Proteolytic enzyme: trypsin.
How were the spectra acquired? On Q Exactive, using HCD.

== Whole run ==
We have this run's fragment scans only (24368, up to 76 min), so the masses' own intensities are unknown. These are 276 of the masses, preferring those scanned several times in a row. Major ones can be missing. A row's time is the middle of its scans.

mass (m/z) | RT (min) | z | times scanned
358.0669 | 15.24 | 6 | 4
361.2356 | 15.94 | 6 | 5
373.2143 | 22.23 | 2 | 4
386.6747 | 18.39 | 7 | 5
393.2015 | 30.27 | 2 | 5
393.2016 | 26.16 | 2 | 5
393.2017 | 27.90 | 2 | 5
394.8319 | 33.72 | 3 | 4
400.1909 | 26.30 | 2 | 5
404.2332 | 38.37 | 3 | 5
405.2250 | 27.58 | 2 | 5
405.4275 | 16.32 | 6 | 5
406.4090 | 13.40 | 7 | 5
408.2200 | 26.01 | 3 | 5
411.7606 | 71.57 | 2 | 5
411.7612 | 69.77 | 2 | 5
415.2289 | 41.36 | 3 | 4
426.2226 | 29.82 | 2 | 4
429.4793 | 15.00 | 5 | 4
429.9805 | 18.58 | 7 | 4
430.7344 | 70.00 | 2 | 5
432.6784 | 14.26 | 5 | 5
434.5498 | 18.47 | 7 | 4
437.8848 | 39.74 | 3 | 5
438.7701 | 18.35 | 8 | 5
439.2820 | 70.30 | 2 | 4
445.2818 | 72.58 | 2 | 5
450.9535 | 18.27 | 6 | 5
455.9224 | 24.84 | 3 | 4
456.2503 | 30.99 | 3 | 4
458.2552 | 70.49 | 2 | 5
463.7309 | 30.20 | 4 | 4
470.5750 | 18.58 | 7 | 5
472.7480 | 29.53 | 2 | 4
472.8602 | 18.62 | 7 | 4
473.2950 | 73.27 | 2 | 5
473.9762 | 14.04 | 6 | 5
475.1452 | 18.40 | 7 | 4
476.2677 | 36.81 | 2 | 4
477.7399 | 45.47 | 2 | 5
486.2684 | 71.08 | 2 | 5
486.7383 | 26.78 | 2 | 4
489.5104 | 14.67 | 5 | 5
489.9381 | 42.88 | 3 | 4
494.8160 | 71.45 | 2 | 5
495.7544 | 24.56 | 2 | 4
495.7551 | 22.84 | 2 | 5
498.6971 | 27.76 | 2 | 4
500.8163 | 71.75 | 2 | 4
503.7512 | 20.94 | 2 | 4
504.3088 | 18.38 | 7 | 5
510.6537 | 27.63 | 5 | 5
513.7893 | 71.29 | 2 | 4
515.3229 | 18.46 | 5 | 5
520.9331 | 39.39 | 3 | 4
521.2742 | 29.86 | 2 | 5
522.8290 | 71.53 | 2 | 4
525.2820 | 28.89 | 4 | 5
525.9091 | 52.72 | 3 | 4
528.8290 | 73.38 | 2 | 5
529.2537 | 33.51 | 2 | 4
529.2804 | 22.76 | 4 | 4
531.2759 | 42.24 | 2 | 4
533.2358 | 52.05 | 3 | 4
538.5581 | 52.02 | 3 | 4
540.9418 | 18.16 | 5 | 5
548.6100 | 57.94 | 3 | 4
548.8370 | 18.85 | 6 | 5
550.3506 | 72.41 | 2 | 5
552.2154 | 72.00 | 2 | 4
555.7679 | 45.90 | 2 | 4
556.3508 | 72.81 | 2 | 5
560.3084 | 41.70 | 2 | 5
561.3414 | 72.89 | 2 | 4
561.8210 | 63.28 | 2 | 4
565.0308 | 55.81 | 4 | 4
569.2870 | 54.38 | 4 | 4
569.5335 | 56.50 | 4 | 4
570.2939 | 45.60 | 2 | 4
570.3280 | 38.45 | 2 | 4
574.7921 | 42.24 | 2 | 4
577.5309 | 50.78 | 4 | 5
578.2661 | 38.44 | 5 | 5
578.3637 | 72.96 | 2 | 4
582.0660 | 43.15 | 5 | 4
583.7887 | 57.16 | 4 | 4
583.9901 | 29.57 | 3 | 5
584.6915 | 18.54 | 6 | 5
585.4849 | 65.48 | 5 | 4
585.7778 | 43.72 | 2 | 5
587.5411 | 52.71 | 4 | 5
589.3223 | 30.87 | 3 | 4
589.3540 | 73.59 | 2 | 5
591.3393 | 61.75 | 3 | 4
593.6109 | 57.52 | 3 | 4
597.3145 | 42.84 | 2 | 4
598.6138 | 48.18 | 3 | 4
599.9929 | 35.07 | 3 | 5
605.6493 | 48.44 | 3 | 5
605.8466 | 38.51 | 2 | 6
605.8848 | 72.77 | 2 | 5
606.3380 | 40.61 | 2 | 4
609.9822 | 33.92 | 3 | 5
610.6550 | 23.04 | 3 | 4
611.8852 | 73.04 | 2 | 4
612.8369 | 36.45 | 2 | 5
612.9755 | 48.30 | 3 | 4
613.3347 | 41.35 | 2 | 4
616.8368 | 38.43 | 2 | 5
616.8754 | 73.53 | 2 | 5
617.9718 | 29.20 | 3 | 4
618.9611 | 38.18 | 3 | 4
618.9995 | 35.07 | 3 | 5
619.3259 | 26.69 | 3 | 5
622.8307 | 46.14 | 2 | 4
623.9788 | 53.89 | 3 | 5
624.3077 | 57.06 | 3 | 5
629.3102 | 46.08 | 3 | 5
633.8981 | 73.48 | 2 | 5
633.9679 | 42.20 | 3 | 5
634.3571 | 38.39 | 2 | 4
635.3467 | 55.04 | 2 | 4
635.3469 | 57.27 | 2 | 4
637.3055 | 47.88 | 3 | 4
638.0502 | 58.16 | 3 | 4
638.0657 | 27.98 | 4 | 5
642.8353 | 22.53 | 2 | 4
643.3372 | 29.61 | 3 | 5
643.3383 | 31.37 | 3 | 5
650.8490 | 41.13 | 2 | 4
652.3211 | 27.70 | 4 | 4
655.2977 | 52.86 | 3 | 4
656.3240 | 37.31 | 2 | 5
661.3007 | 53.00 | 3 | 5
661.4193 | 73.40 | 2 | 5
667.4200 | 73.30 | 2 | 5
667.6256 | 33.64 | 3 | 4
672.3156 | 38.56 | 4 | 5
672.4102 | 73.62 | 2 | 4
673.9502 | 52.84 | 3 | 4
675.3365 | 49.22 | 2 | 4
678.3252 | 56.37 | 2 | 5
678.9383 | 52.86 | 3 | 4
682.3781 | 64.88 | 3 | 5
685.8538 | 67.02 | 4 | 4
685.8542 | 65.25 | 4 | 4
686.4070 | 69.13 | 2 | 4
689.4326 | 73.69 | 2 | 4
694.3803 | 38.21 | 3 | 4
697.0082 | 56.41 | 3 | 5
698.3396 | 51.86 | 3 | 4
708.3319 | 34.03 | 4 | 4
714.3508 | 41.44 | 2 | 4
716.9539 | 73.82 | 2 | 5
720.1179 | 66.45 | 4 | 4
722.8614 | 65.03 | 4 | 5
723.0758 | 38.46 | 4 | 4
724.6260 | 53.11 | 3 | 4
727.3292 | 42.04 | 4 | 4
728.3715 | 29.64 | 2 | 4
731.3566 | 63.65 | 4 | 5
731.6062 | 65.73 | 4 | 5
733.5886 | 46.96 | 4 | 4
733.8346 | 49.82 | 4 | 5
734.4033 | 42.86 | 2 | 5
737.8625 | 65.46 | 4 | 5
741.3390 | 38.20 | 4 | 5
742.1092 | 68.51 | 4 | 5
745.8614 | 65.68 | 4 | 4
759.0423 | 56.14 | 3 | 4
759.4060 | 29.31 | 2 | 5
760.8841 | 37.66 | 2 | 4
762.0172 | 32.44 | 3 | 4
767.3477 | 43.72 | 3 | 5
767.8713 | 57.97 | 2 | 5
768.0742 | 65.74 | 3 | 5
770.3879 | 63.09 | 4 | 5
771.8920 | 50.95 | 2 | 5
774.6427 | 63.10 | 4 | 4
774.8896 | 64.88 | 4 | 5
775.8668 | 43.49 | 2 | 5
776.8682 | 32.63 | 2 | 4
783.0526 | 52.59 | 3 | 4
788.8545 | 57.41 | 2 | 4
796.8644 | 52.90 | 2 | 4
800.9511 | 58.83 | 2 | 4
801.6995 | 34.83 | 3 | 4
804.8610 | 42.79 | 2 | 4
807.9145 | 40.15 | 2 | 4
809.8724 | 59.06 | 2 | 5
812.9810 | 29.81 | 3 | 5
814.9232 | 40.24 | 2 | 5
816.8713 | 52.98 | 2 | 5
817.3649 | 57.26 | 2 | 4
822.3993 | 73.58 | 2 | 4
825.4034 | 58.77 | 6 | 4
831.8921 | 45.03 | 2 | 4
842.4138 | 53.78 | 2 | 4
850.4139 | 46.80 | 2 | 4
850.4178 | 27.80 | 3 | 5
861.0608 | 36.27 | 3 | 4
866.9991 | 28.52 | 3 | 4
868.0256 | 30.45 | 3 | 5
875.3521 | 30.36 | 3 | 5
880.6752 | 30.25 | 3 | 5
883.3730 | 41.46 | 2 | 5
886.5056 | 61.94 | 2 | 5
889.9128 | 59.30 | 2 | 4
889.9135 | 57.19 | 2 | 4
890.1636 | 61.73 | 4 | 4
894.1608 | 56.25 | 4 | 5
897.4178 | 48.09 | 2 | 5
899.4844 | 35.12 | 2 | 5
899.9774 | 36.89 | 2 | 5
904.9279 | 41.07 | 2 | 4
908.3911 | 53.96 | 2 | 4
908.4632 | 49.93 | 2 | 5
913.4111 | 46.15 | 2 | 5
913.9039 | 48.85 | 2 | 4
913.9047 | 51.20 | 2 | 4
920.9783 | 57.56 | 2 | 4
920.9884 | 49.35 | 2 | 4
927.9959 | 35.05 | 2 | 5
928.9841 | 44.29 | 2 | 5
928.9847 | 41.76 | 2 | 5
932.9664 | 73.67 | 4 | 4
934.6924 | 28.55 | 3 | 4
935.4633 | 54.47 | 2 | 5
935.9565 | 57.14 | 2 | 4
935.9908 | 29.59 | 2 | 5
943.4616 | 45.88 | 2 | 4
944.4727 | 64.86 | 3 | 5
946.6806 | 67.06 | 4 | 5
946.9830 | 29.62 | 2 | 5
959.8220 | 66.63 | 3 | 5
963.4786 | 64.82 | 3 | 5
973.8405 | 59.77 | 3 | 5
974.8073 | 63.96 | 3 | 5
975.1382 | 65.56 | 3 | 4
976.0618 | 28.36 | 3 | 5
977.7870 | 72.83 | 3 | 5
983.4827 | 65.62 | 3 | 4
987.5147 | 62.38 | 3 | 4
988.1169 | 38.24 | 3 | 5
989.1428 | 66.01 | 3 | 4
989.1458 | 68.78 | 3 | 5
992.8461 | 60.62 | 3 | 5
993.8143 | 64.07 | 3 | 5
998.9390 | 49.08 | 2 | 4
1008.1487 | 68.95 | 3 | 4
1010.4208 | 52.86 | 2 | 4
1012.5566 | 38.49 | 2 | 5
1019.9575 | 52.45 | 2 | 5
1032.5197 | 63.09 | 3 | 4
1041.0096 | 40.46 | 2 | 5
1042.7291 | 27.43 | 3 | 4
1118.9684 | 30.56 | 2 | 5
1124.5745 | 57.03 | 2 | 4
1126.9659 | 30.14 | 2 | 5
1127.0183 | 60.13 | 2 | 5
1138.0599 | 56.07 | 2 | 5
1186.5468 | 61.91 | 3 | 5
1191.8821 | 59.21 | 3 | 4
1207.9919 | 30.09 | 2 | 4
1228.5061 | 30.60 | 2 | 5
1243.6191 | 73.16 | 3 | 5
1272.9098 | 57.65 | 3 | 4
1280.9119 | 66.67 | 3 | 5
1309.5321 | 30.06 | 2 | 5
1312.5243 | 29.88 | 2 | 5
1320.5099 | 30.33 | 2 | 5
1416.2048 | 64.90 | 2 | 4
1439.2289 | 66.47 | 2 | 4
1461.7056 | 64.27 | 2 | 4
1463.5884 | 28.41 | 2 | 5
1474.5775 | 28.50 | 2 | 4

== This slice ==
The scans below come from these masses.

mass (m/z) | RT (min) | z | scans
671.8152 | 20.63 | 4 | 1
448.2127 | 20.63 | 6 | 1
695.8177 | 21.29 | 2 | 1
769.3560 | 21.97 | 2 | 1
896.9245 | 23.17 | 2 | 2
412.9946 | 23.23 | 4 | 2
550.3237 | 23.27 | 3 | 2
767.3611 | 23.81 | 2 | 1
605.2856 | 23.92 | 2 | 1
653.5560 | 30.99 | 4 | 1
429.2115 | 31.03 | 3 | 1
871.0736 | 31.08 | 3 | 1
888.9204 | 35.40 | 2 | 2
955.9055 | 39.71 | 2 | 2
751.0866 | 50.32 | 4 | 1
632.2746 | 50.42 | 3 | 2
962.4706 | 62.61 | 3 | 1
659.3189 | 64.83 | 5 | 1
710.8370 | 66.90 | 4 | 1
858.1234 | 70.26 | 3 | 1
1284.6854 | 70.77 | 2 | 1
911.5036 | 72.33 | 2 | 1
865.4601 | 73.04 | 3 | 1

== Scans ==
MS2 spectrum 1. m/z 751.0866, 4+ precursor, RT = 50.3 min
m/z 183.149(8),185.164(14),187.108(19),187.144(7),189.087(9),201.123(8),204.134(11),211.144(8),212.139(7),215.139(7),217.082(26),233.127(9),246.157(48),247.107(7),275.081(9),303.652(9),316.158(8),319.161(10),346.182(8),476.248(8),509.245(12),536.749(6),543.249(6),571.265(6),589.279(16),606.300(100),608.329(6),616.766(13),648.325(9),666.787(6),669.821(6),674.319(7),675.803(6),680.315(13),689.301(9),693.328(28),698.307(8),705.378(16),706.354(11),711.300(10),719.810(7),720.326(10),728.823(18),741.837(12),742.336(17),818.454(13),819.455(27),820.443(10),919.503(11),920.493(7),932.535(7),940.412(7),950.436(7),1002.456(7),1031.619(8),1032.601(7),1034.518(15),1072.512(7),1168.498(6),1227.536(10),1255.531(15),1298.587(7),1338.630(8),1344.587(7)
Peak labels: {"346.182": "y(3) +GNR", "509.245": "y(4) +Y", "606.300": "y(5) +P", "303.652": "y(5)^2", "705.378": "y(6) +V", "818.454": "y(7) +L", "919.503": "y(8) +T", "1034.518": "y(9) +D", "1072.512": "b(9)", "536.749": "b(9)^2", "616.766": "b(10)^2 +C(+57.02)", "589.279": "y(5)-NH3", "1255.531": "y(20)-H2O^2", "212.139": "b(2)-CH4SO"}
Top candidate: M(+15.99)KPTHTM(+15.99)VNC(+57.02)WFC(+57.02)NQDTLVPYGNR
How sure: highly likely
Close rivals: none found

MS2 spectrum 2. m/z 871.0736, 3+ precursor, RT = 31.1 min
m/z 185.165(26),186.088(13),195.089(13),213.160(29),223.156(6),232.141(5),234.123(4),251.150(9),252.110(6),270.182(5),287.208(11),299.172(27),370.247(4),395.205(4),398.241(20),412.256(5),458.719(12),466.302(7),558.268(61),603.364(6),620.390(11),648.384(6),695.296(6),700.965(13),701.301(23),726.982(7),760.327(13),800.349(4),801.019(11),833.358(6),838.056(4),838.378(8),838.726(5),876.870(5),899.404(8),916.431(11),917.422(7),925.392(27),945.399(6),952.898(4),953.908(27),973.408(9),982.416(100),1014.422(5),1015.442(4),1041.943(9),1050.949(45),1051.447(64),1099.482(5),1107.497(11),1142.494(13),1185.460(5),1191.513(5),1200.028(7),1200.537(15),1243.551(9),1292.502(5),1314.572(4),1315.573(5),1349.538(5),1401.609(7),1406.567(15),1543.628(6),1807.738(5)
Peak labels: {"232.141": "y(2) +GR", "395.205": "y(3) +Y", "558.268": "y(4) +Y", "760.327": "y(6) +SD", "916.431": "y(7) +R", "458.719": "y(7)^2", "833.358": "y(15)^2", "876.870": "y(16)^2 +S", "925.392": "y(17)^2 +P", "953.908": "y(18)^2 +G", "982.416": "y(19)^2 +G", "1050.949": "y(20)^2 +H", "1107.497": "y(21)^2 +L", "1200.028": "y(23)^2 +GQ", "838.056": "y(24)^3 +L", "213.160": "b(2) +VL", "270.182": "b(3) +G", "398.241": "b(4) +Q", "648.384": "b(6) +LH", "899.404": "y(7)-NH3", "1014.422": "y(8)-NH3", "1142.494": "y(10)-NH3", "1314.572": "y(12)-NH3", "1401.609": "y(13)-NH3", "701.301": "y(13)-NH3^2", "945.399": "y(18)-NH3^2", "973.408": "y(19)-H2O^2", "1041.943": "y(20)-H2O^2", "1191.513": "y(23)-NH3^2", "185.165": "a(2)", "370.247": "a(4)", "620.390": "a(6)", "186.088": "int GQ", "195.089": "int HG", "223.156": "int LH-CO", "251.150": "int LH", "252.110": "int HGG", "299.172": "int LGQ", "412.256": "int LGQL", "1051.447": "y(20)^2 13C", "1200.537": "y(23)^2 13C", "1315.573": "y(12)-NH3 13C"}
Top candidate: VLGQLHGGPSSC(+57.02)SATGADRSDYYGR
How sure: almost certain
Close rivals: none found

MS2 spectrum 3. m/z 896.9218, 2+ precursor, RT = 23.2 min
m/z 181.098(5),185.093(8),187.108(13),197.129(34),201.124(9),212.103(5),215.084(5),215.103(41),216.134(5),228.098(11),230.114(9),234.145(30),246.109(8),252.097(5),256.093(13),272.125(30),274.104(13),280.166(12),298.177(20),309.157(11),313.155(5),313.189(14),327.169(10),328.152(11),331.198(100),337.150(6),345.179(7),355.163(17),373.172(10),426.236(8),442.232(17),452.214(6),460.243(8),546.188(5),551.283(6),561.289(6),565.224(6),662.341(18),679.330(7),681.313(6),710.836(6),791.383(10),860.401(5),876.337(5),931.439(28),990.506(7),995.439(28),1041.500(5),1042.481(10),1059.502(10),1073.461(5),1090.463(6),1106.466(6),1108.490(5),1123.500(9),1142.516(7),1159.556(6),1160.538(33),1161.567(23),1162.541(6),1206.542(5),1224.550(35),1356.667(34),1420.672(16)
Peak labels: {"234.145": "y(2) +SK", "331.198": "y(3) +P", "460.243": "y(4) +Q(+0.98)", "561.289": "y(5) +T", "662.341": "y(6) +T", "791.383": "y(7) +E", "995.439": "y(9) +GM(+15.99)", "1123.500": "y(10) +Q", "1224.550": "y(11) +T", "1420.672": "y(13) +PV", "710.836": "y(13)^2", "215.103": "b(2) +VD", "272.125": "b(3) +G", "373.172": "b(4) +T", "216.134": "y(2)-H2O", "313.189": "y(3)-H2O", "442.232": "y(4)-H2O", "931.439": "y(9)-CH4SO", "1059.502": "y(10)-CH4SO", "1106.466": "y(10)-NH3", "1206.542": "y(11)-H2O", "1356.667": "y(13)-CH4SO", "355.163": "b(4)-H2O", "452.214": "b(5)-H2O", "551.283": "b(6)-H2O", "187.108": "a(2)", "345.179": "a(4)", "185.093": "int PS", "197.129": "int PV", "201.124": "int VT", "212.103": "int TQ-H2O", "230.114": "int TQ", "256.093": "int DGT-H2O", "274.104": "int DGT", "280.166": "int TPV-H2O", "298.177": "int TPV", "328.152": "int TQ(+0.98)P", "426.236": "int PVTQ"}
Top candidate: VDGTPVTQGM(+15.99)ETTQ(+0.98)PSK
How sure: almost certain
Close rivals: none found

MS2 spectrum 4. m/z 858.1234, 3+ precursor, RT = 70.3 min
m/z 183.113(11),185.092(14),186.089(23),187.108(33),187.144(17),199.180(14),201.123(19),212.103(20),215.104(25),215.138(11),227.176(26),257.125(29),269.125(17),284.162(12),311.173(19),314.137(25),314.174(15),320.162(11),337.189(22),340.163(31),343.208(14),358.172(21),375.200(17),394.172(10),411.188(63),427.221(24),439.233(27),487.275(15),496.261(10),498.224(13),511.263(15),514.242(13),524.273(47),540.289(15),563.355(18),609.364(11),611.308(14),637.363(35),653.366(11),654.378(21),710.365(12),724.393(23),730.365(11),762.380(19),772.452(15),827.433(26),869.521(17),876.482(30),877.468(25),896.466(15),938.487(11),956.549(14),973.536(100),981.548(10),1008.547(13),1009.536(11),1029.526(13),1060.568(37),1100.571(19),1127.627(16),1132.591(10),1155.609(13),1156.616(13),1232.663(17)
Peak labels: {"337.189": "y(2) +W(+3.99)K", "563.355": "y(4) +LI", "876.482": "y(7) +PTD", "973.536": "y(8) +P", "487.275": "y(8)^2", "1060.568": "y(9) +S", "1232.663": "y(11) +TA", "257.125": "b(3) +AGQ", "358.172": "b(4) +T", "320.162": "y(2)-NH3", "340.163": "b(4)-H2O", "439.233": "b(5)-H2O", "653.366": "b(7)-H2O", "314.137": "int PTD", "411.188": "int PPTD", "427.221": "int PTDL", "524.273": "int PPTDL"}
Top candidate: AGQTVTIWAANAGVTASPPTDLIW(+3.99)K
How sure: about even
Close rivals: none found

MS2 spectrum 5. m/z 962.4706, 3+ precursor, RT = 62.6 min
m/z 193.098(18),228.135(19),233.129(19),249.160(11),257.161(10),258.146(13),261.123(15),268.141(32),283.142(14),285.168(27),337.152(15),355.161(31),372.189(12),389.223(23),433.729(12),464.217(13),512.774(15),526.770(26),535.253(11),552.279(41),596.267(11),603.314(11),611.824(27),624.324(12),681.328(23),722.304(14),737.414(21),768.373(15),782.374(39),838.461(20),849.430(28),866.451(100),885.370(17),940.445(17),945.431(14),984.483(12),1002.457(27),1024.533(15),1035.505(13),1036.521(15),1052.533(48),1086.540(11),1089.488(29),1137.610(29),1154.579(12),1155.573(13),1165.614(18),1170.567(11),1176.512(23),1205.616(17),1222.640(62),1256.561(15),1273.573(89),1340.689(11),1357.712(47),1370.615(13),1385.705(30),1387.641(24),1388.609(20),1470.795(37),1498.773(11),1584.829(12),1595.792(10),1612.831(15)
Peak labels: {"285.168": "b(2) +QR", "624.324": "b(6)", "737.414": "b(7) +L", "866.451": "b(8) +E", "433.729": "b(8)^2", "1052.533": "b(9) +W", "526.770": "b(9)^2", "1165.614": "b(10) +I", "1222.640": "b(11) +G", "611.824": "b(11)^2", "268.141": "b(2)-NH3", "849.430": "b(8)-NH3", "1035.505": "b(9)-NH3", "1205.616": "b(11)-NH3", "603.314": "b(11)-NH3^2", "838.461": "a(8)", "1024.533": "a(9)", "283.142": "int PGQ"}
Top candidate: QRPGQGLEWIGWIFPGSGSTYYTER
How sure: highly likely
Close rivals: none found

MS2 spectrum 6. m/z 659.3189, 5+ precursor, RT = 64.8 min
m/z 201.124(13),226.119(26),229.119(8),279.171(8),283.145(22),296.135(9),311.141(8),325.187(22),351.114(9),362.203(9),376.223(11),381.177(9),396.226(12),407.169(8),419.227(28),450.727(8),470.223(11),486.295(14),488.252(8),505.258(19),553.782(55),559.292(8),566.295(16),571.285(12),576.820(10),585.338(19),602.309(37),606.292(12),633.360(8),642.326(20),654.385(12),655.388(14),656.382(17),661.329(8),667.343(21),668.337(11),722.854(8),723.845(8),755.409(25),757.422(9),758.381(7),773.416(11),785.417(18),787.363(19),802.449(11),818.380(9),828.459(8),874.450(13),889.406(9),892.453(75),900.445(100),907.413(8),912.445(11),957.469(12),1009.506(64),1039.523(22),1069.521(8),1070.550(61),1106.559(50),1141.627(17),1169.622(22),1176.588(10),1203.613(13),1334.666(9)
Peak labels: {"362.203": "y(4)", "419.227": "y(5) +G", "566.295": "y(6) +F", "667.343": "y(7) +T", "201.124": "b(2) +IS", "585.338": "b(5) +RVE", "656.382": "b(6) +A", "785.417": "b(7) +E", "900.445": "b(8) +D", "450.727": "b(8)^2", "1070.550": "b(10) +LG", "1169.622": "b(11) +V", "757.422": "a(7)", "1141.627": "a(11)", "296.135": "int ASH"}
Top candidate: ISRVEAEDLGVYYC(+57.02)FQASHFPRTFGGGTK
How sure: highly likely
Close rivals: none found

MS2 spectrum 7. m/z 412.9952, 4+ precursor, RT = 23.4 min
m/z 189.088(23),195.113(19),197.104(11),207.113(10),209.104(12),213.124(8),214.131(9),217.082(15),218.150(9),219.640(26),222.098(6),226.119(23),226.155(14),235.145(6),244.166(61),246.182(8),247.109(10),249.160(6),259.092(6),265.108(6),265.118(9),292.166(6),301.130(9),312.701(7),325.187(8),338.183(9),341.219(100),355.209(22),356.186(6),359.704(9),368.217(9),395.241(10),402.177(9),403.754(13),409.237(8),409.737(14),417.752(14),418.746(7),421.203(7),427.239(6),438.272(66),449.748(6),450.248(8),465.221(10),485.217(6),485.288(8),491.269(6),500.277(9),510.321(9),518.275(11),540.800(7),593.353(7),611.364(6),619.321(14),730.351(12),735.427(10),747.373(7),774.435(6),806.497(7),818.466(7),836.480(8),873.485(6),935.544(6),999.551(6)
Peak labels: {"244.166": "y(2) +PK", "341.219": "y(3) +P", "438.272": "y(4) +P", "219.640": "y(4)^2", "214.131": "b(2) +GR", "510.321": "b(5) +PKA", "735.427": "b(7) +PQ", "368.217": "b(7)^2", "417.752": "b(8)^2 +V", "226.155": "y(2)-H2O", "197.104": "b(2)-NH3", "359.704": "b(7)-NH3^2", "409.237": "b(8)-NH3^2", "540.800": "b(10)-H2O^2", "195.113": "int PP", "226.119": "int PQ", "247.109": "int YT-H2O", "265.118": "int YT", "292.166": "int PPP", "325.187": "int PQV"}
Top candidate: GRPKAPQVYTIPPPK
How sure: almost certain
Close rivals: none found

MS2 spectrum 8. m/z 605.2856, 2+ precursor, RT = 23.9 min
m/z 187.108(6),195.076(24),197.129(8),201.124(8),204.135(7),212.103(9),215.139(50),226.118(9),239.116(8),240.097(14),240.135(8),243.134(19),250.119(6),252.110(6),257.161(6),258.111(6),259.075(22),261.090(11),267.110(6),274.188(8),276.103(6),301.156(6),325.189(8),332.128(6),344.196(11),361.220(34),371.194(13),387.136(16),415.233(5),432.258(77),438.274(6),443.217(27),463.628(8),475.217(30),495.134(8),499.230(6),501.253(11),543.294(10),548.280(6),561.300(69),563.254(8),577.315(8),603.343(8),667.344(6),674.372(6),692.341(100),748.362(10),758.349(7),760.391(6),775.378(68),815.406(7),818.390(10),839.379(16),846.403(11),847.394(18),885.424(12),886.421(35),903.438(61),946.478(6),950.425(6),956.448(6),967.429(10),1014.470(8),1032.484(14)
Peak labels: {"274.188": "y(2) +VR", "361.220": "y(3) +S", "432.258": "y(4) +A", "561.300": "y(5) +E", "692.341": "y(6) +M", "839.379": "y(7) +M(+15.99)", "967.429": "y(8) +Q", "243.134": "b(2) +LE", "371.194": "b(3) +Q", "257.161": "y(2)-NH3", "344.196": "y(3)-NH3", "415.233": "y(4)-NH3", "543.294": "y(5)-H2O", "775.378": "y(7)-CH4SO", "903.438": "y(8)-CH4SO", "475.217": "y(8)-H2O^2", "1032.484": "y(9)-CH4SO", "215.139": "a(2)", "187.108": "int SV", "240.097": "int EQ-H2O", "258.111": "int EQ", "261.090": "int ME", "276.103": "int QM(+15.99)", "332.128": "int MEA"}
Top candidate: LEQM(+15.99)MEASVR
How sure: almost certain
Close rivals: none found

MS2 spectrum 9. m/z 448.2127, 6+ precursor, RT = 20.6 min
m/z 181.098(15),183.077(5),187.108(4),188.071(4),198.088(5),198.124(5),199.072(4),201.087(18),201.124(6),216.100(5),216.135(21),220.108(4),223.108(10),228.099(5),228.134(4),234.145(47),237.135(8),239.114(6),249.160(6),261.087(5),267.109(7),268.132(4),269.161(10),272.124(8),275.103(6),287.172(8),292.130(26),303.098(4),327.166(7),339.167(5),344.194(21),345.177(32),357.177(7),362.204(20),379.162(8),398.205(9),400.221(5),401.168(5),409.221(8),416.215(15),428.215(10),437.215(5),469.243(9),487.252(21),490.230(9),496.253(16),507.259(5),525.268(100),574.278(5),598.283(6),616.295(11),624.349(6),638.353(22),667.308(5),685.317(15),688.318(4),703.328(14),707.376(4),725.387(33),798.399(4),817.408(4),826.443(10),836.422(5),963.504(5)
Peak labels: {"409.221": "y(3) +FSR", "496.253": "y(4) +S", "624.349": "y(5) +K", "826.443": "y(7) +TT", "963.504": "y(8) +H"}
Top candidate: NSYSC(+57.02)SVVHEGLHNHHTTKSFSR
How sure: highly likely
Close rivals: none found
Probable co-eluting peptide: SKAEAESLYQSK (3+, m/z 447.56): b(2) 216.135, y(2) 234.145, b(3) 287.172, y(3) 362.204, b(4) 416.215, b(5) 487.252, y(4) 525.268, b(6) 616.295, y(5) 638.353, b(7) 703.328, y(6) 725.387

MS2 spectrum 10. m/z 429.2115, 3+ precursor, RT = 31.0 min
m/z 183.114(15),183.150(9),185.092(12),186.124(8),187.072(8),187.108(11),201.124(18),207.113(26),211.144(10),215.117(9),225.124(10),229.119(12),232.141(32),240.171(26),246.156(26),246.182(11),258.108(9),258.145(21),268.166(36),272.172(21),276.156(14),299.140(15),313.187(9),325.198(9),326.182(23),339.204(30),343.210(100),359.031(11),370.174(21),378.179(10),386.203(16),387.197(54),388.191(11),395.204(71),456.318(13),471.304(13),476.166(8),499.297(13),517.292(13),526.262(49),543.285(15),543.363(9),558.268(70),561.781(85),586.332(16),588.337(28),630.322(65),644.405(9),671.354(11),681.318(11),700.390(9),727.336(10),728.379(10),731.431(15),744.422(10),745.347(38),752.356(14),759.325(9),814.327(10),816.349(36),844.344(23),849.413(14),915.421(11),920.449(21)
Peak labels: {"246.156": "y(2) +AR", "343.210": "y(3) +P", "499.297": "y(5) +GV", "586.332": "y(6) +S", "526.262": "y(10)^2", "561.781": "y(11)^2 +A", "844.344": "b(8)", "325.198": "y(3)-H2O", "326.182": "y(3)-NH3", "207.113": "a(2)", "816.349": "a(8)", "268.166": "int VPA", "386.203": "int ASNL"}
Top candidate: YASNLESGVPAR with a sodium ion in place of a proton (+21.982 Da); the site is not settled
How sure: highly likely
Close rivals: none found

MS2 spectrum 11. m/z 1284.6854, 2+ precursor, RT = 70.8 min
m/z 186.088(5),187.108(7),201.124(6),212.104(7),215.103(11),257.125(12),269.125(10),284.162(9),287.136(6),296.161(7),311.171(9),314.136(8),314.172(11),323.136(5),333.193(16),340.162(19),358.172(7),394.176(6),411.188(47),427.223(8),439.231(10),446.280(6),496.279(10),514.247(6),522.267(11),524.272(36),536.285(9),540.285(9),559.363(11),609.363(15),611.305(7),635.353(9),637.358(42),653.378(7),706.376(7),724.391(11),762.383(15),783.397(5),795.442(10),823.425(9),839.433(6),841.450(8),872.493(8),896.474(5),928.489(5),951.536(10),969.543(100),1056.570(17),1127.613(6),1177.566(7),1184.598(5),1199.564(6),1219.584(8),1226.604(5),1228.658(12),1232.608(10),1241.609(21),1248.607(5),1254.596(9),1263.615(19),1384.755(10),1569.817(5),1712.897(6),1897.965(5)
Peak labels: {"333.193": "y(2) +WK", "446.280": "y(3) +I", "559.363": "y(4) +L", "872.493": "y(7) +PTD", "969.543": "y(8) +P", "1056.570": "y(9) +S", "1127.613": "y(10) +A", "1228.658": "y(11) +T", "1384.755": "y(13) +GV", "1569.817": "y(15) +NA", "1897.965": "y(18) +WAA", "257.125": "b(3) +AGQ", "358.172": "b(4) +T", "928.489": "b(9)", "1184.598": "b(12) +ANA", "1241.609": "b(13) +G", "951.536": "y(8)-H2O", "340.162": "b(4)-H2O", "439.231": "b(5)-H2O", "540.285": "b(6)-H2O", "839.433": "b(8)-H2O", "269.125": "int GQT-H2O", "287.136": "int GQT", "296.161": "int PPT", "314.136": "int PTD", "411.188": "int PPTD", "427.223": "int PTDL", "524.272": "int PPTDL", "637.358": "int PPTDLI"}
Top candidate: AGQTVTIWAANAGVTASPPTDLIWK
How sure: almost certain
Close rivals: none found

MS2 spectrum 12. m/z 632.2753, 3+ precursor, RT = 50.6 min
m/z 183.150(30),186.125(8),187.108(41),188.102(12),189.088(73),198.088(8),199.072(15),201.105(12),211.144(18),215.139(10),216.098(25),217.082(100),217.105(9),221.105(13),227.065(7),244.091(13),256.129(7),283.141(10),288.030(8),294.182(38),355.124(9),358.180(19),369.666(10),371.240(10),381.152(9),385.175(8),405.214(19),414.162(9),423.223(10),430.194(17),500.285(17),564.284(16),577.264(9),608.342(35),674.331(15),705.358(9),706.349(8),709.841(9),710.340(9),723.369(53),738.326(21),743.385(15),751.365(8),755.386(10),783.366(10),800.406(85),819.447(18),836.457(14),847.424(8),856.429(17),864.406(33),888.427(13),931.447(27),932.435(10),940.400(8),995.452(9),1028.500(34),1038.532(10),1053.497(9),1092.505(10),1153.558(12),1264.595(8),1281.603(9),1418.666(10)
Peak labels: {"564.284": "y(4)", "864.406": "y(7) +GGW", "995.452": "y(8) +M", "1092.505": "y(9) +P", "216.098": "b(2) +NT", "371.240": "y(3)-CH4SO", "500.285": "y(4)-CH4SO", "743.385": "y(6)-CH4SO", "800.406": "y(7)-CH4SO", "931.447": "y(8)-CH4SO", "1028.500": "y(9)-CH4SO", "198.088": "b(2)-H2O", "199.072": "b(2)-NH3", "414.162": "b(4)-H2O", "188.102": "a(2)"}
Top candidate: NTSEQDQPMGGWEM(+15.99)IR
How sure: highly likely
Close rivals: none found

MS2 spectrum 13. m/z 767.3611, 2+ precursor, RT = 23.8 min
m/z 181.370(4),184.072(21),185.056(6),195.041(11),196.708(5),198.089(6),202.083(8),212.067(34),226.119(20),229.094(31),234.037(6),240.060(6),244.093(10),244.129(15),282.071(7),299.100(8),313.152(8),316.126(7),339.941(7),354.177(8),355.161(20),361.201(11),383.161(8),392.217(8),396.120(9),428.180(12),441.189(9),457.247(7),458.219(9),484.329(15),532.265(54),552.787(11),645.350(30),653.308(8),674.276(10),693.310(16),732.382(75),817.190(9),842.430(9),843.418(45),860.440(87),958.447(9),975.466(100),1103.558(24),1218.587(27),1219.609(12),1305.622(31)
Peak labels: {"361.201": "y(2) +WR", "532.265": "y(4) +GN", "645.350": "y(5) +L", "732.382": "y(6) +S", "860.440": "y(7) +Q", "975.466": "y(8) +D", "1103.558": "y(9) +K", "1218.587": "y(10) +D", "1305.622": "y(11) +S", "653.308": "y(11)^2", "229.094": "b(2) +NN", "316.126": "b(3) +S", "674.276": "b(6) +DKD", "458.219": "y(3)-NH3", "842.430": "y(7)-H2O", "843.418": "y(7)-NH3", "958.447": "y(8)-NH3", "212.067": "b(2)-NH3", "299.100": "b(3)-NH3", "184.072": "int NS-H2O", "202.083": "int NS", "244.093": "int DQ", "244.129": "int DK"}
Top candidate: NNSDKDQSLGNWR
How sure: almost certain
Close rivals: none found

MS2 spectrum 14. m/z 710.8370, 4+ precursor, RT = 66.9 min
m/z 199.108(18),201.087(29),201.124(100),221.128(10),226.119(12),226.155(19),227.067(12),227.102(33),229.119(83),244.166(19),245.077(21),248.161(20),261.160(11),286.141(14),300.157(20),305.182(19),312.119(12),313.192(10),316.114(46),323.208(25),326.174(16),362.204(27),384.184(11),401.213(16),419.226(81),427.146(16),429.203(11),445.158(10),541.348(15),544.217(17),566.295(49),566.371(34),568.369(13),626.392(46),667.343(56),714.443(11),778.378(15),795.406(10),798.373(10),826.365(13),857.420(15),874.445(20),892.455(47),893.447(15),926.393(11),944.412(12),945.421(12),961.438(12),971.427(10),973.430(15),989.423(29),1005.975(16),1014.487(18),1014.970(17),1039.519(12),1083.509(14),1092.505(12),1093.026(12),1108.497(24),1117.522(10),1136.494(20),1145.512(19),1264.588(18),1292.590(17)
Peak labels: {"248.161": "y(2) +TK", "305.182": "y(3) +G", "362.204": "y(4) +G", "419.226": "y(5) +G", "566.295": "y(6) +F", "667.343": "y(7) +T", "229.119": "b(2) +VE", "300.157": "b(3) +A", "429.203": "b(4) +E", "401.213": "y(5)-H2O", "1083.509": "y(20)-H2O^2", "201.124": "a(2)", "286.141": "int DLG", "316.114": "int AED", "445.158": "int EAED"}
Top candidate: VEAEDLGVYFC(+57.02)SQSTH(+57.02)VPPTFGGGTK
How sure: less likely
Close rivals: none found

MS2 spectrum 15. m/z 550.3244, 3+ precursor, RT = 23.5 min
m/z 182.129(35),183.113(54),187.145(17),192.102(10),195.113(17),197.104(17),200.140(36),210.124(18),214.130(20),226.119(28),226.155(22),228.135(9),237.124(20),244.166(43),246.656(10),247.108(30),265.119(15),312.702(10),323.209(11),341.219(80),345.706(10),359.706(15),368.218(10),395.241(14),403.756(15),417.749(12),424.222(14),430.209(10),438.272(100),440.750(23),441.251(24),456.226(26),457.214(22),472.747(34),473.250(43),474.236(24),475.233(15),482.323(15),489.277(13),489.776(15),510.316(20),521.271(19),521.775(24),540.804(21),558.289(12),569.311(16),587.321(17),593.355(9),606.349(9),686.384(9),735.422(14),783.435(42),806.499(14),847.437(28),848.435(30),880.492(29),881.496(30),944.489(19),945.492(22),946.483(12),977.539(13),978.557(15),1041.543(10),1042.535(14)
The same neutral mass as scan 7, at another charge and at about the same time. The peaks in common include scan 7's b(2), b(5), b(7), b(7)^2, b(8)^2, y(2), y(3) and y(4).
Peak labels: {"244.166": "y(2) +PK", "341.219": "y(3) +P", "438.272": "y(4) +P", "214.130": "b(2) +GR", "510.316": "b(5) +PKA", "735.422": "b(7) +PQ", "368.218": "b(7)^2", "417.749": "b(8)^2 +V", "606.349": "b(11)^2 +YTI", "226.155": "y(2)-H2O", "323.209": "y(3)-H2O", "197.104": "b(2)-NH3", "246.656": "b(5)-H2O^2", "359.706": "b(7)-NH3^2", "540.804": "b(10)-H2O^2", "482.323": "a(5)"}
Top candidate: GRPKAPQVYTIPPPK
How sure: almost certain
Close rivals: none found

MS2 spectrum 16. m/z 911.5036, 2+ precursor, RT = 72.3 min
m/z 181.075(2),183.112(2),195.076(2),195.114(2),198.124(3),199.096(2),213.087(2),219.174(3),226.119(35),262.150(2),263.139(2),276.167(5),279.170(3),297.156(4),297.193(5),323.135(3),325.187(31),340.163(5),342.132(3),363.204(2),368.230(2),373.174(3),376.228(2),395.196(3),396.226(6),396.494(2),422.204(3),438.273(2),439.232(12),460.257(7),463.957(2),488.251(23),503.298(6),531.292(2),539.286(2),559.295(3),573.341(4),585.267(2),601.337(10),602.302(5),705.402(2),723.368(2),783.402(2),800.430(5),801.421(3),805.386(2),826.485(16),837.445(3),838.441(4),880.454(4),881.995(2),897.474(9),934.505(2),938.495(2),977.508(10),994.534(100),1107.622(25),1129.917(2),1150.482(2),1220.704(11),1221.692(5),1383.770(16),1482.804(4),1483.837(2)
Peak labels: {"262.150": "y(2) +SR", "503.298": "y(4) +QL", "800.430": "y(7) +PAE", "897.474": "y(8) +P", "994.534": "y(9) +P", "1107.622": "y(10) +L", "1220.704": "y(11) +I", "1383.770": "y(12) +Y", "340.163": "b(3) +(+43.01)-APQ", "439.232": "b(4) +V", "602.302": "b(5) +Y", "783.402": "y(7)-NH3", "880.454": "y(8)-NH3", "977.508": "y(9)-NH3", "323.135": "b(3)-NH3", "422.204": "b(4)-NH3", "585.267": "b(5)-NH3", "195.114": "int PP", "198.124": "int PQ-CO", "226.119": "int PQ", "263.139": "int VY", "325.187": "int PQV", "363.204": "int PPPA", "395.196": "int PPAE", "488.251": "int PQVY", "539.286": "int PAEQL", "601.337": "int PQVYI"}
Top candidate: (+43.01)-APQVYILPPPAEQLSR
How sure: highly likely
Close rivals: none found

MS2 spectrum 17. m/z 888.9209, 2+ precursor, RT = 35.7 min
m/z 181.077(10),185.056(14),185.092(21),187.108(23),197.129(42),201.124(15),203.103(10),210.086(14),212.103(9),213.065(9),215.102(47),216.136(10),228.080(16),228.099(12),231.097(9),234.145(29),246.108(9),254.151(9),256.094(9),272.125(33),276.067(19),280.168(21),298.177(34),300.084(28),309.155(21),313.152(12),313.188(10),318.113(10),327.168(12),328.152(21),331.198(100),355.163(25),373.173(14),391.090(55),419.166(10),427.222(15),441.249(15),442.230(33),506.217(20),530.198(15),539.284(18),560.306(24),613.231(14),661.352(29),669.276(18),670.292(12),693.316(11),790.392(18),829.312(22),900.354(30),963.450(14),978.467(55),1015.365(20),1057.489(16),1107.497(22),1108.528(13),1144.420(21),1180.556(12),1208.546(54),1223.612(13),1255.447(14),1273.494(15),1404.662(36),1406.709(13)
Compared with scan 3, the neutral mass is about 16.00 Da lighter. The peaks in common include that scan's b(2), b(3), b(4), y(2) and y(3). Shifted by that mass: that scan's y(10) to 1107.497, y(11) to 1208.546, y(13) to 1404.662.
Peak labels: {"234.145": "y(2) +SK", "331.198": "y(3) +P", "560.306": "y(5) +TQ", "661.352": "y(6) +T", "790.392": "y(7) +E", "978.467": "y(9) +GM", "1107.497": "y(10) +Q(+0.98)", "1208.546": "y(11) +T", "1404.662": "y(13) +PV", "215.102": "b(2) +VD", "272.125": "b(3) +G", "373.173": "b(4) +T", "216.136": "y(2)-H2O", "313.188": "y(3)-H2O", "441.249": "y(4)-H2O", "442.230": "y(4)-NH3", "355.163": "b(4)-H2O", "187.108": "a(2)", "185.092": "int PS", "197.129": "int PV", "201.124": "int VT", "203.103": "int TT", "231.097": "int TQ(+0.98)", "280.168": "int TPV-H2O", "298.177": "int TPV", "309.155": "int TQP-H2O", "313.152": "int QPS", "318.113": "int Q(+0.98)GM", "327.168": "int TQP"}
Top candidate: VDGTPVTQ(+0.98)GMETTQPSK
How sure: almost certain
Close rivals: none found

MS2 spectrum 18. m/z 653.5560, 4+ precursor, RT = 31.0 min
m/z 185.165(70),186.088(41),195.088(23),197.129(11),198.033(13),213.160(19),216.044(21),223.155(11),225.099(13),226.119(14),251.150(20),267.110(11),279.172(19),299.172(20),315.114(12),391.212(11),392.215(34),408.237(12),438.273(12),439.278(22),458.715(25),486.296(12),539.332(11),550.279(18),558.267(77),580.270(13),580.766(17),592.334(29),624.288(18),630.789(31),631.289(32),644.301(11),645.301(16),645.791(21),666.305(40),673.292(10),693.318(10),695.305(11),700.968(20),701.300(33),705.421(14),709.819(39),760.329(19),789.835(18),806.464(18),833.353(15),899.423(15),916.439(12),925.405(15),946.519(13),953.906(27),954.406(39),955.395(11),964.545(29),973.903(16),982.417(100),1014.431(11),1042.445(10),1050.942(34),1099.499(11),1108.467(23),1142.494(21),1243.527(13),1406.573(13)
The same neutral mass as scan 2, at another charge and at about the same time. Recurring here: scan 2's y(6), y(7), y(7)^2, y(15)^2, y(17)^2, y(18)^2, y(19)^2 and y(20)^2.
Peak labels: {"558.267": "y(4)", "673.292": "y(5) +D", "760.329": "y(6) +S", "916.439": "y(7) +R", "458.715": "y(7)^2", "580.270": "y(10)^2 +GAD", "630.789": "y(11)^2 +T", "666.305": "y(12)^2 +A", "709.819": "y(13)^2 +S", "789.835": "y(14)^2 +C(+57.02)", "833.353": "y(15)^2 +S", "925.405": "y(17)^2 +PS", "953.906": "y(18)^2 +G", "982.417": "y(19)^2 +G", "1050.942": "y(20)^2 +H", "700.968": "y(20)^3", "213.160": "b(2) +VL", "946.519": "b(10)", "1014.431": "y(8)-NH3", "1142.494": "y(10)-NH3", "1243.527": "y(11)-NH3", "701.300": "y(13)-NH3^2", "973.903": "y(19)-NH3^2", "1042.445": "y(20)-NH3^2", "185.165": "a(2)", "186.088": "int GQ", "195.088": "int HG", "223.155": "int LH-CO", "251.150": "int LH", "299.172": "int LGQ", "631.289": "y(11)^2 13C", "954.406": "y(18)^2 13C"}
Top candidate: VLGQLHGGPSSC(+57.02)SATGADRSDYYGR
How sure: almost certain
Close rivals: none found

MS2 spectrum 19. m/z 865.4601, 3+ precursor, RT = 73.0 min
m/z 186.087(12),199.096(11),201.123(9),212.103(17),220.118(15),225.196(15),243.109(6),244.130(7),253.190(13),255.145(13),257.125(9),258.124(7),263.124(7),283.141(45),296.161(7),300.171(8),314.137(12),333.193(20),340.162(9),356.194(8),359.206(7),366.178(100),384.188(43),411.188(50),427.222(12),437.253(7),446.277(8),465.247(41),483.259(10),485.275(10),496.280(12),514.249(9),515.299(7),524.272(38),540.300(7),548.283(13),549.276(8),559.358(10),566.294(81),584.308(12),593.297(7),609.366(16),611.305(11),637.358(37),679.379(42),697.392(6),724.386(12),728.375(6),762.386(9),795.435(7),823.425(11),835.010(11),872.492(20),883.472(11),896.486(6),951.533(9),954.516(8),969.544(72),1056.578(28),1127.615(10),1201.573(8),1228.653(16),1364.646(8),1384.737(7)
Against scan 11, this peptide measures about 26.00 Da heavier. Shared peaks include scan 11's y(3), y(4), y(7), y(8), y(9), y(10), y(11) and y(13).
Peak labels: {"333.193": "y(2) +WK", "446.277": "y(3) +I", "559.358": "y(4) +L", "872.492": "y(7) +PTD", "969.544": "y(8) +P", "485.275": "y(8)^2", "1056.578": "y(9) +S", "1127.615": "y(10) +A", "1228.653": "y(11) +T", "1384.737": "y(13) +GV", "283.141": "b(3) +(+26.02)-AGQ", "384.188": "b(4) +T", "483.259": "b(5) +V", "584.308": "b(6) +T", "697.392": "b(7) +I", "883.472": "b(8) +W", "954.516": "b(9) +A", "951.533": "y(8)-H2O", "366.178": "b(4)-H2O", "465.247": "b(5)-H2O", "566.294": "b(6)-H2O", "679.379": "b(7)-H2O", "255.145": "a(3)", "356.194": "a(4)", "186.087": "int GQ", "201.123": "int TV", "243.109": "int NAG", "257.125": "int AAN", "258.124": "int WA", "296.161": "int PPT", "300.171": "int IW", "314.137": "int PTD", "411.188": "int PPTD", "427.222": "int PTDL", "524.272": "int PPTDL", "637.358": "int PPTDLI"}
Top candidate: (+26.02)-AGQTVTIWAANAGVTASPPTDLIWK
How sure: highly likely
Close rivals: none found

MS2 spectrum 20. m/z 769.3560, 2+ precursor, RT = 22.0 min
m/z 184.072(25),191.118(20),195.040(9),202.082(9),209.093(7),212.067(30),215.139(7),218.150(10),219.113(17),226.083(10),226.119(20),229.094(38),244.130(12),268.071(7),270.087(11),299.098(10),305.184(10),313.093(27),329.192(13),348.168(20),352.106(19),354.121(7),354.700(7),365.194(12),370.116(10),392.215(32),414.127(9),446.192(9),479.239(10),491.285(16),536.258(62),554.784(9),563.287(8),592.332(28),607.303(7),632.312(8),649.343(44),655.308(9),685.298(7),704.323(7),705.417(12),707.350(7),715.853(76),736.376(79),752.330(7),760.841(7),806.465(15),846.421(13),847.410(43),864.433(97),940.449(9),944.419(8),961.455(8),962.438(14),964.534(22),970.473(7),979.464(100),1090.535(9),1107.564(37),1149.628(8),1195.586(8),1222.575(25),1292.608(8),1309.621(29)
Relative to scan 13, the neutral mass is about 3.99 Da heavier. The peaks in common include that scan's b(2). Moved by the same mass: that scan's y(2) to 365.194, y(4) to 536.258, y(5) to 649.343, y(6) to 736.376, y(7) to 864.433.
Peak labels: {"365.194": "y(2) +W(+3.99)R", "479.239": "y(3) +N", "536.258": "y(4) +G", "649.343": "y(5) +L", "736.376": "y(6) +S", "864.433": "y(7) +Q", "979.464": "y(8) +D", "1107.564": "y(9) +K", "1222.575": "y(10) +D", "1309.621": "y(11) +S", "655.308": "y(11)^2", "229.094": "b(2) +NN", "348.168": "y(2)-NH3", "632.312": "y(5)-NH3", "846.421": "y(7)-H2O", "847.410": "y(7)-NH3", "961.455": "y(8)-H2O", "962.438": "y(8)-NH3", "1090.535": "y(9)-NH3", "212.067": "b(2)-NH3", "299.098": "b(3)-NH3", "414.127": "b(4)-NH3", "760.841": "prec-NH3^2", "184.072": "int NS-H2O", "202.082": "int NS", "244.130": "int DK", "446.192": "int SDKD"}
Top candidate: NNSDKDQSLGNW(+3.99)R
How sure: highly likely
Close rivals: none found

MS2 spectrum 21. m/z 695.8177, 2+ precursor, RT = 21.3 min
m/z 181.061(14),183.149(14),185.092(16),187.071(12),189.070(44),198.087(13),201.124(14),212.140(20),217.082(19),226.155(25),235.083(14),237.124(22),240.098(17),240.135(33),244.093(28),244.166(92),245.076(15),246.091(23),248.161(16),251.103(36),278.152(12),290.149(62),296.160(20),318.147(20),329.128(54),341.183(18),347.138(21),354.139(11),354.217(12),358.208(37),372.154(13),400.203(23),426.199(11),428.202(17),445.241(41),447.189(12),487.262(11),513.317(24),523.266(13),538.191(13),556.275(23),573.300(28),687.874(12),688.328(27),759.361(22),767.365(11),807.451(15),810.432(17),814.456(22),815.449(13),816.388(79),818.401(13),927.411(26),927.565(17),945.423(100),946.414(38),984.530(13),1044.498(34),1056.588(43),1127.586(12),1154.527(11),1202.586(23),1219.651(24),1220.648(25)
Peak labels: none
Top candidate: no peptide assigned

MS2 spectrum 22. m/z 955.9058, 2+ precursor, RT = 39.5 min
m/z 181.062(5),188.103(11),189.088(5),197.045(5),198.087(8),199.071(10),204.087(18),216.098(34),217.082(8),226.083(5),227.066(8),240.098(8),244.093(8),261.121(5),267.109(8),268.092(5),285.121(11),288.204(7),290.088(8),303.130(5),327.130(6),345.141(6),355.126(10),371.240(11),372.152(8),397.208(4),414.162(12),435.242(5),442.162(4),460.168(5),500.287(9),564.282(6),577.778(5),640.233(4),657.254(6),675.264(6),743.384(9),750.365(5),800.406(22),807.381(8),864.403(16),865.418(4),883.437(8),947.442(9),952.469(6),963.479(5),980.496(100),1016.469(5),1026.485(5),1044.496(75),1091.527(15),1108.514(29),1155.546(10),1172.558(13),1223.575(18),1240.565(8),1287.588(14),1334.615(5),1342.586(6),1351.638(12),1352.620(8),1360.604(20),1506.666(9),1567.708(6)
Relative to scan 12, this peptide measures about 15.99 Da heavier. Recurring here: that scan's b(2), y(4) and y(7).
Peak labels: {"288.204": "y(2) +IR", "435.242": "y(3) +M(+15.99)", "564.282": "y(4) +E", "750.365": "y(5) +W", "807.381": "y(6) +G", "864.403": "y(7) +G", "216.098": "b(2) +NT", "303.130": "b(3) +S", "675.264": "b(6) +EQD", "371.240": "y(3)-CH4SO", "500.287": "y(4)-CH4SO", "743.384": "y(6)-CH4SO", "800.406": "y(7)-CH4SO", "947.442": "y(8)-CH4SO", "1044.496": "y(9)-CH4SO", "1172.558": "y(10)-CH4SO", "1287.588": "y(11)-CH4SO", "198.087": "b(2)-H2O", "199.071": "b(2)-NH3", "285.121": "b(3)-H2O", "414.162": "b(4)-H2O", "657.254": "b(6)-H2O", "188.103": "a(2)", "327.130": "int SEQ-H2O", "345.141": "int SEQ", "372.152": "int QDQ", "460.168": "int SEQD"}
Top candidate: NTSEQDQPM(+15.99)GGWEM(+15.99)IR
How sure: almost certain
Close rivals: none found

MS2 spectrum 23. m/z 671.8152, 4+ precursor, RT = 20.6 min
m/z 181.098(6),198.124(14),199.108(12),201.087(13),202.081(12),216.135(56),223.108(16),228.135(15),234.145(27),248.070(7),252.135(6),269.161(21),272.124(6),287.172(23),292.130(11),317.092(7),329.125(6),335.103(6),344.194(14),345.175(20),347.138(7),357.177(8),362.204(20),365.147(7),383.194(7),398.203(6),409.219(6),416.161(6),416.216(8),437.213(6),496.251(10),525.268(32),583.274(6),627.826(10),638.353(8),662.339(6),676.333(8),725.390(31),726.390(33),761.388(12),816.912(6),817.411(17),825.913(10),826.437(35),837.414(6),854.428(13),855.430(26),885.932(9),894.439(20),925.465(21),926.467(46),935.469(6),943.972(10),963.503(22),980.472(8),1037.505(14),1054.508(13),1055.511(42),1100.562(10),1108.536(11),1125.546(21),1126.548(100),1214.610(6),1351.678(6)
Same neutral mass as scan 9, at another charge and at about the same time. The peaks in common include scan 9's y(3), y(4), y(7) and y(8).
Peak labels: {"409.219": "y(3) +FSR", "496.251": "y(4) +S", "725.390": "y(6) +TK", "826.437": "y(7) +T", "963.503": "y(8) +H", "1100.562": "y(9) +H", "1214.610": "y(10) +N", "1351.678": "y(11) +H", "676.333": "y(11)^2", "761.388": "y(13)^2 +GL", "825.913": "y(14)^2 +E", "894.439": "y(15)^2 +H", "943.972": "y(16)^2 +V", "202.081": "b(2) +NS", "365.147": "b(3) +Y", "816.912": "y(14)-H2O^2", "885.932": "y(15)-NH3^2", "935.469": "y(16)-NH3^2", "1108.536": "y(19)-NH3^2", "347.138": "b(3)-H2O", "317.092": "int SC(+57.02)S-H2O", "335.103": "int SC(+57.02)S", "437.213": "int HEGL"}
Top candidate: NSYSC(+57.02)SVVHEGLHNHHTTKSFSR
How sure: almost certain
Close rivals: none found
Probable co-eluting peptide: SKAEAESLYQSK (2+, m/z 670.84): b(2) 216.135, y(2) 234.145, b(3) 287.172, y(3) 362.204, b(4) 416.216, y(4) 525.268, y(5) 638.353, y(7) 854.428, y(8) 925.465, y(9) 1054.508, y(10) 1125.546

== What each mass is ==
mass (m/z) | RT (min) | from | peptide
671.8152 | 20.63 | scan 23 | NSYSC(+57.02)SVVHEGLHNHHTTKSFSR
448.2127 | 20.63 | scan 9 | NSYSC(+57.02)SVVHEGLHNHHTTKSFSR
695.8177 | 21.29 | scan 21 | unknown
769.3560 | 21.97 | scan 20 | NNSDKDQSLGNW(+3.99)R
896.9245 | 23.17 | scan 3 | VDGTPVTQGM(+15.99)ETTQ(+0.98)PSK
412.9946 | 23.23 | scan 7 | GRPKAPQVYTIPPPK
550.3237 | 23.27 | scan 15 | GRPKAPQVYTIPPPK
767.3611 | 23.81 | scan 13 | NNSDKDQSLGNWR
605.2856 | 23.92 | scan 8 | LEQM(+15.99)MEASVR
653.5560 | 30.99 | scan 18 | VLGQLHGGPSSC(+57.02)SATGADRSDYYGR
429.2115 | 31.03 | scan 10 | YASNLESGVPAR and a sodium ion in place of a proton (+21.982 Da), position not fixed by the fragments
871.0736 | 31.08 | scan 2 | VLGQLHGGPSSC(+57.02)SATGADRSDYYGR
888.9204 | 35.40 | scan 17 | VDGTPVTQ(+0.98)GMETTQPSK
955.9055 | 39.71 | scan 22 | NTSEQDQPM(+15.99)GGWEM(+15.99)IR
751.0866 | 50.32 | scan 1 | M(+15.99)KPTHTM(+15.99)VNC(+57.02)WFC(+57.02)NQDTLVPYGNR
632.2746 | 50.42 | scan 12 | NTSEQDQPMGGWEM(+15.99)IR
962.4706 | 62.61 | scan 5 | QRPGQGLEWIGWIFPGSGSTYYTER
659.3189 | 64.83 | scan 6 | ISRVEAEDLGVYYC(+57.02)FQASHFPRTFGGGTK
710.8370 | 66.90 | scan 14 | VEAEDLGVYFC(+57.02)SQSTH(+57.02)VPPTFGGGTK (only a guess)
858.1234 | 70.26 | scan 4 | AGQTVTIWAANAGVTASPPTDLIW(+3.99)K (only a guess)
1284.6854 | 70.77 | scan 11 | AGQTVTIWAANAGVTASPPTDLIWK
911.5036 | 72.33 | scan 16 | (+43.01)-APQVYILPPPAEQLSR
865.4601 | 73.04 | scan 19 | (+26.02)-AGQTVTIWAANAGVTASPPTDLIWK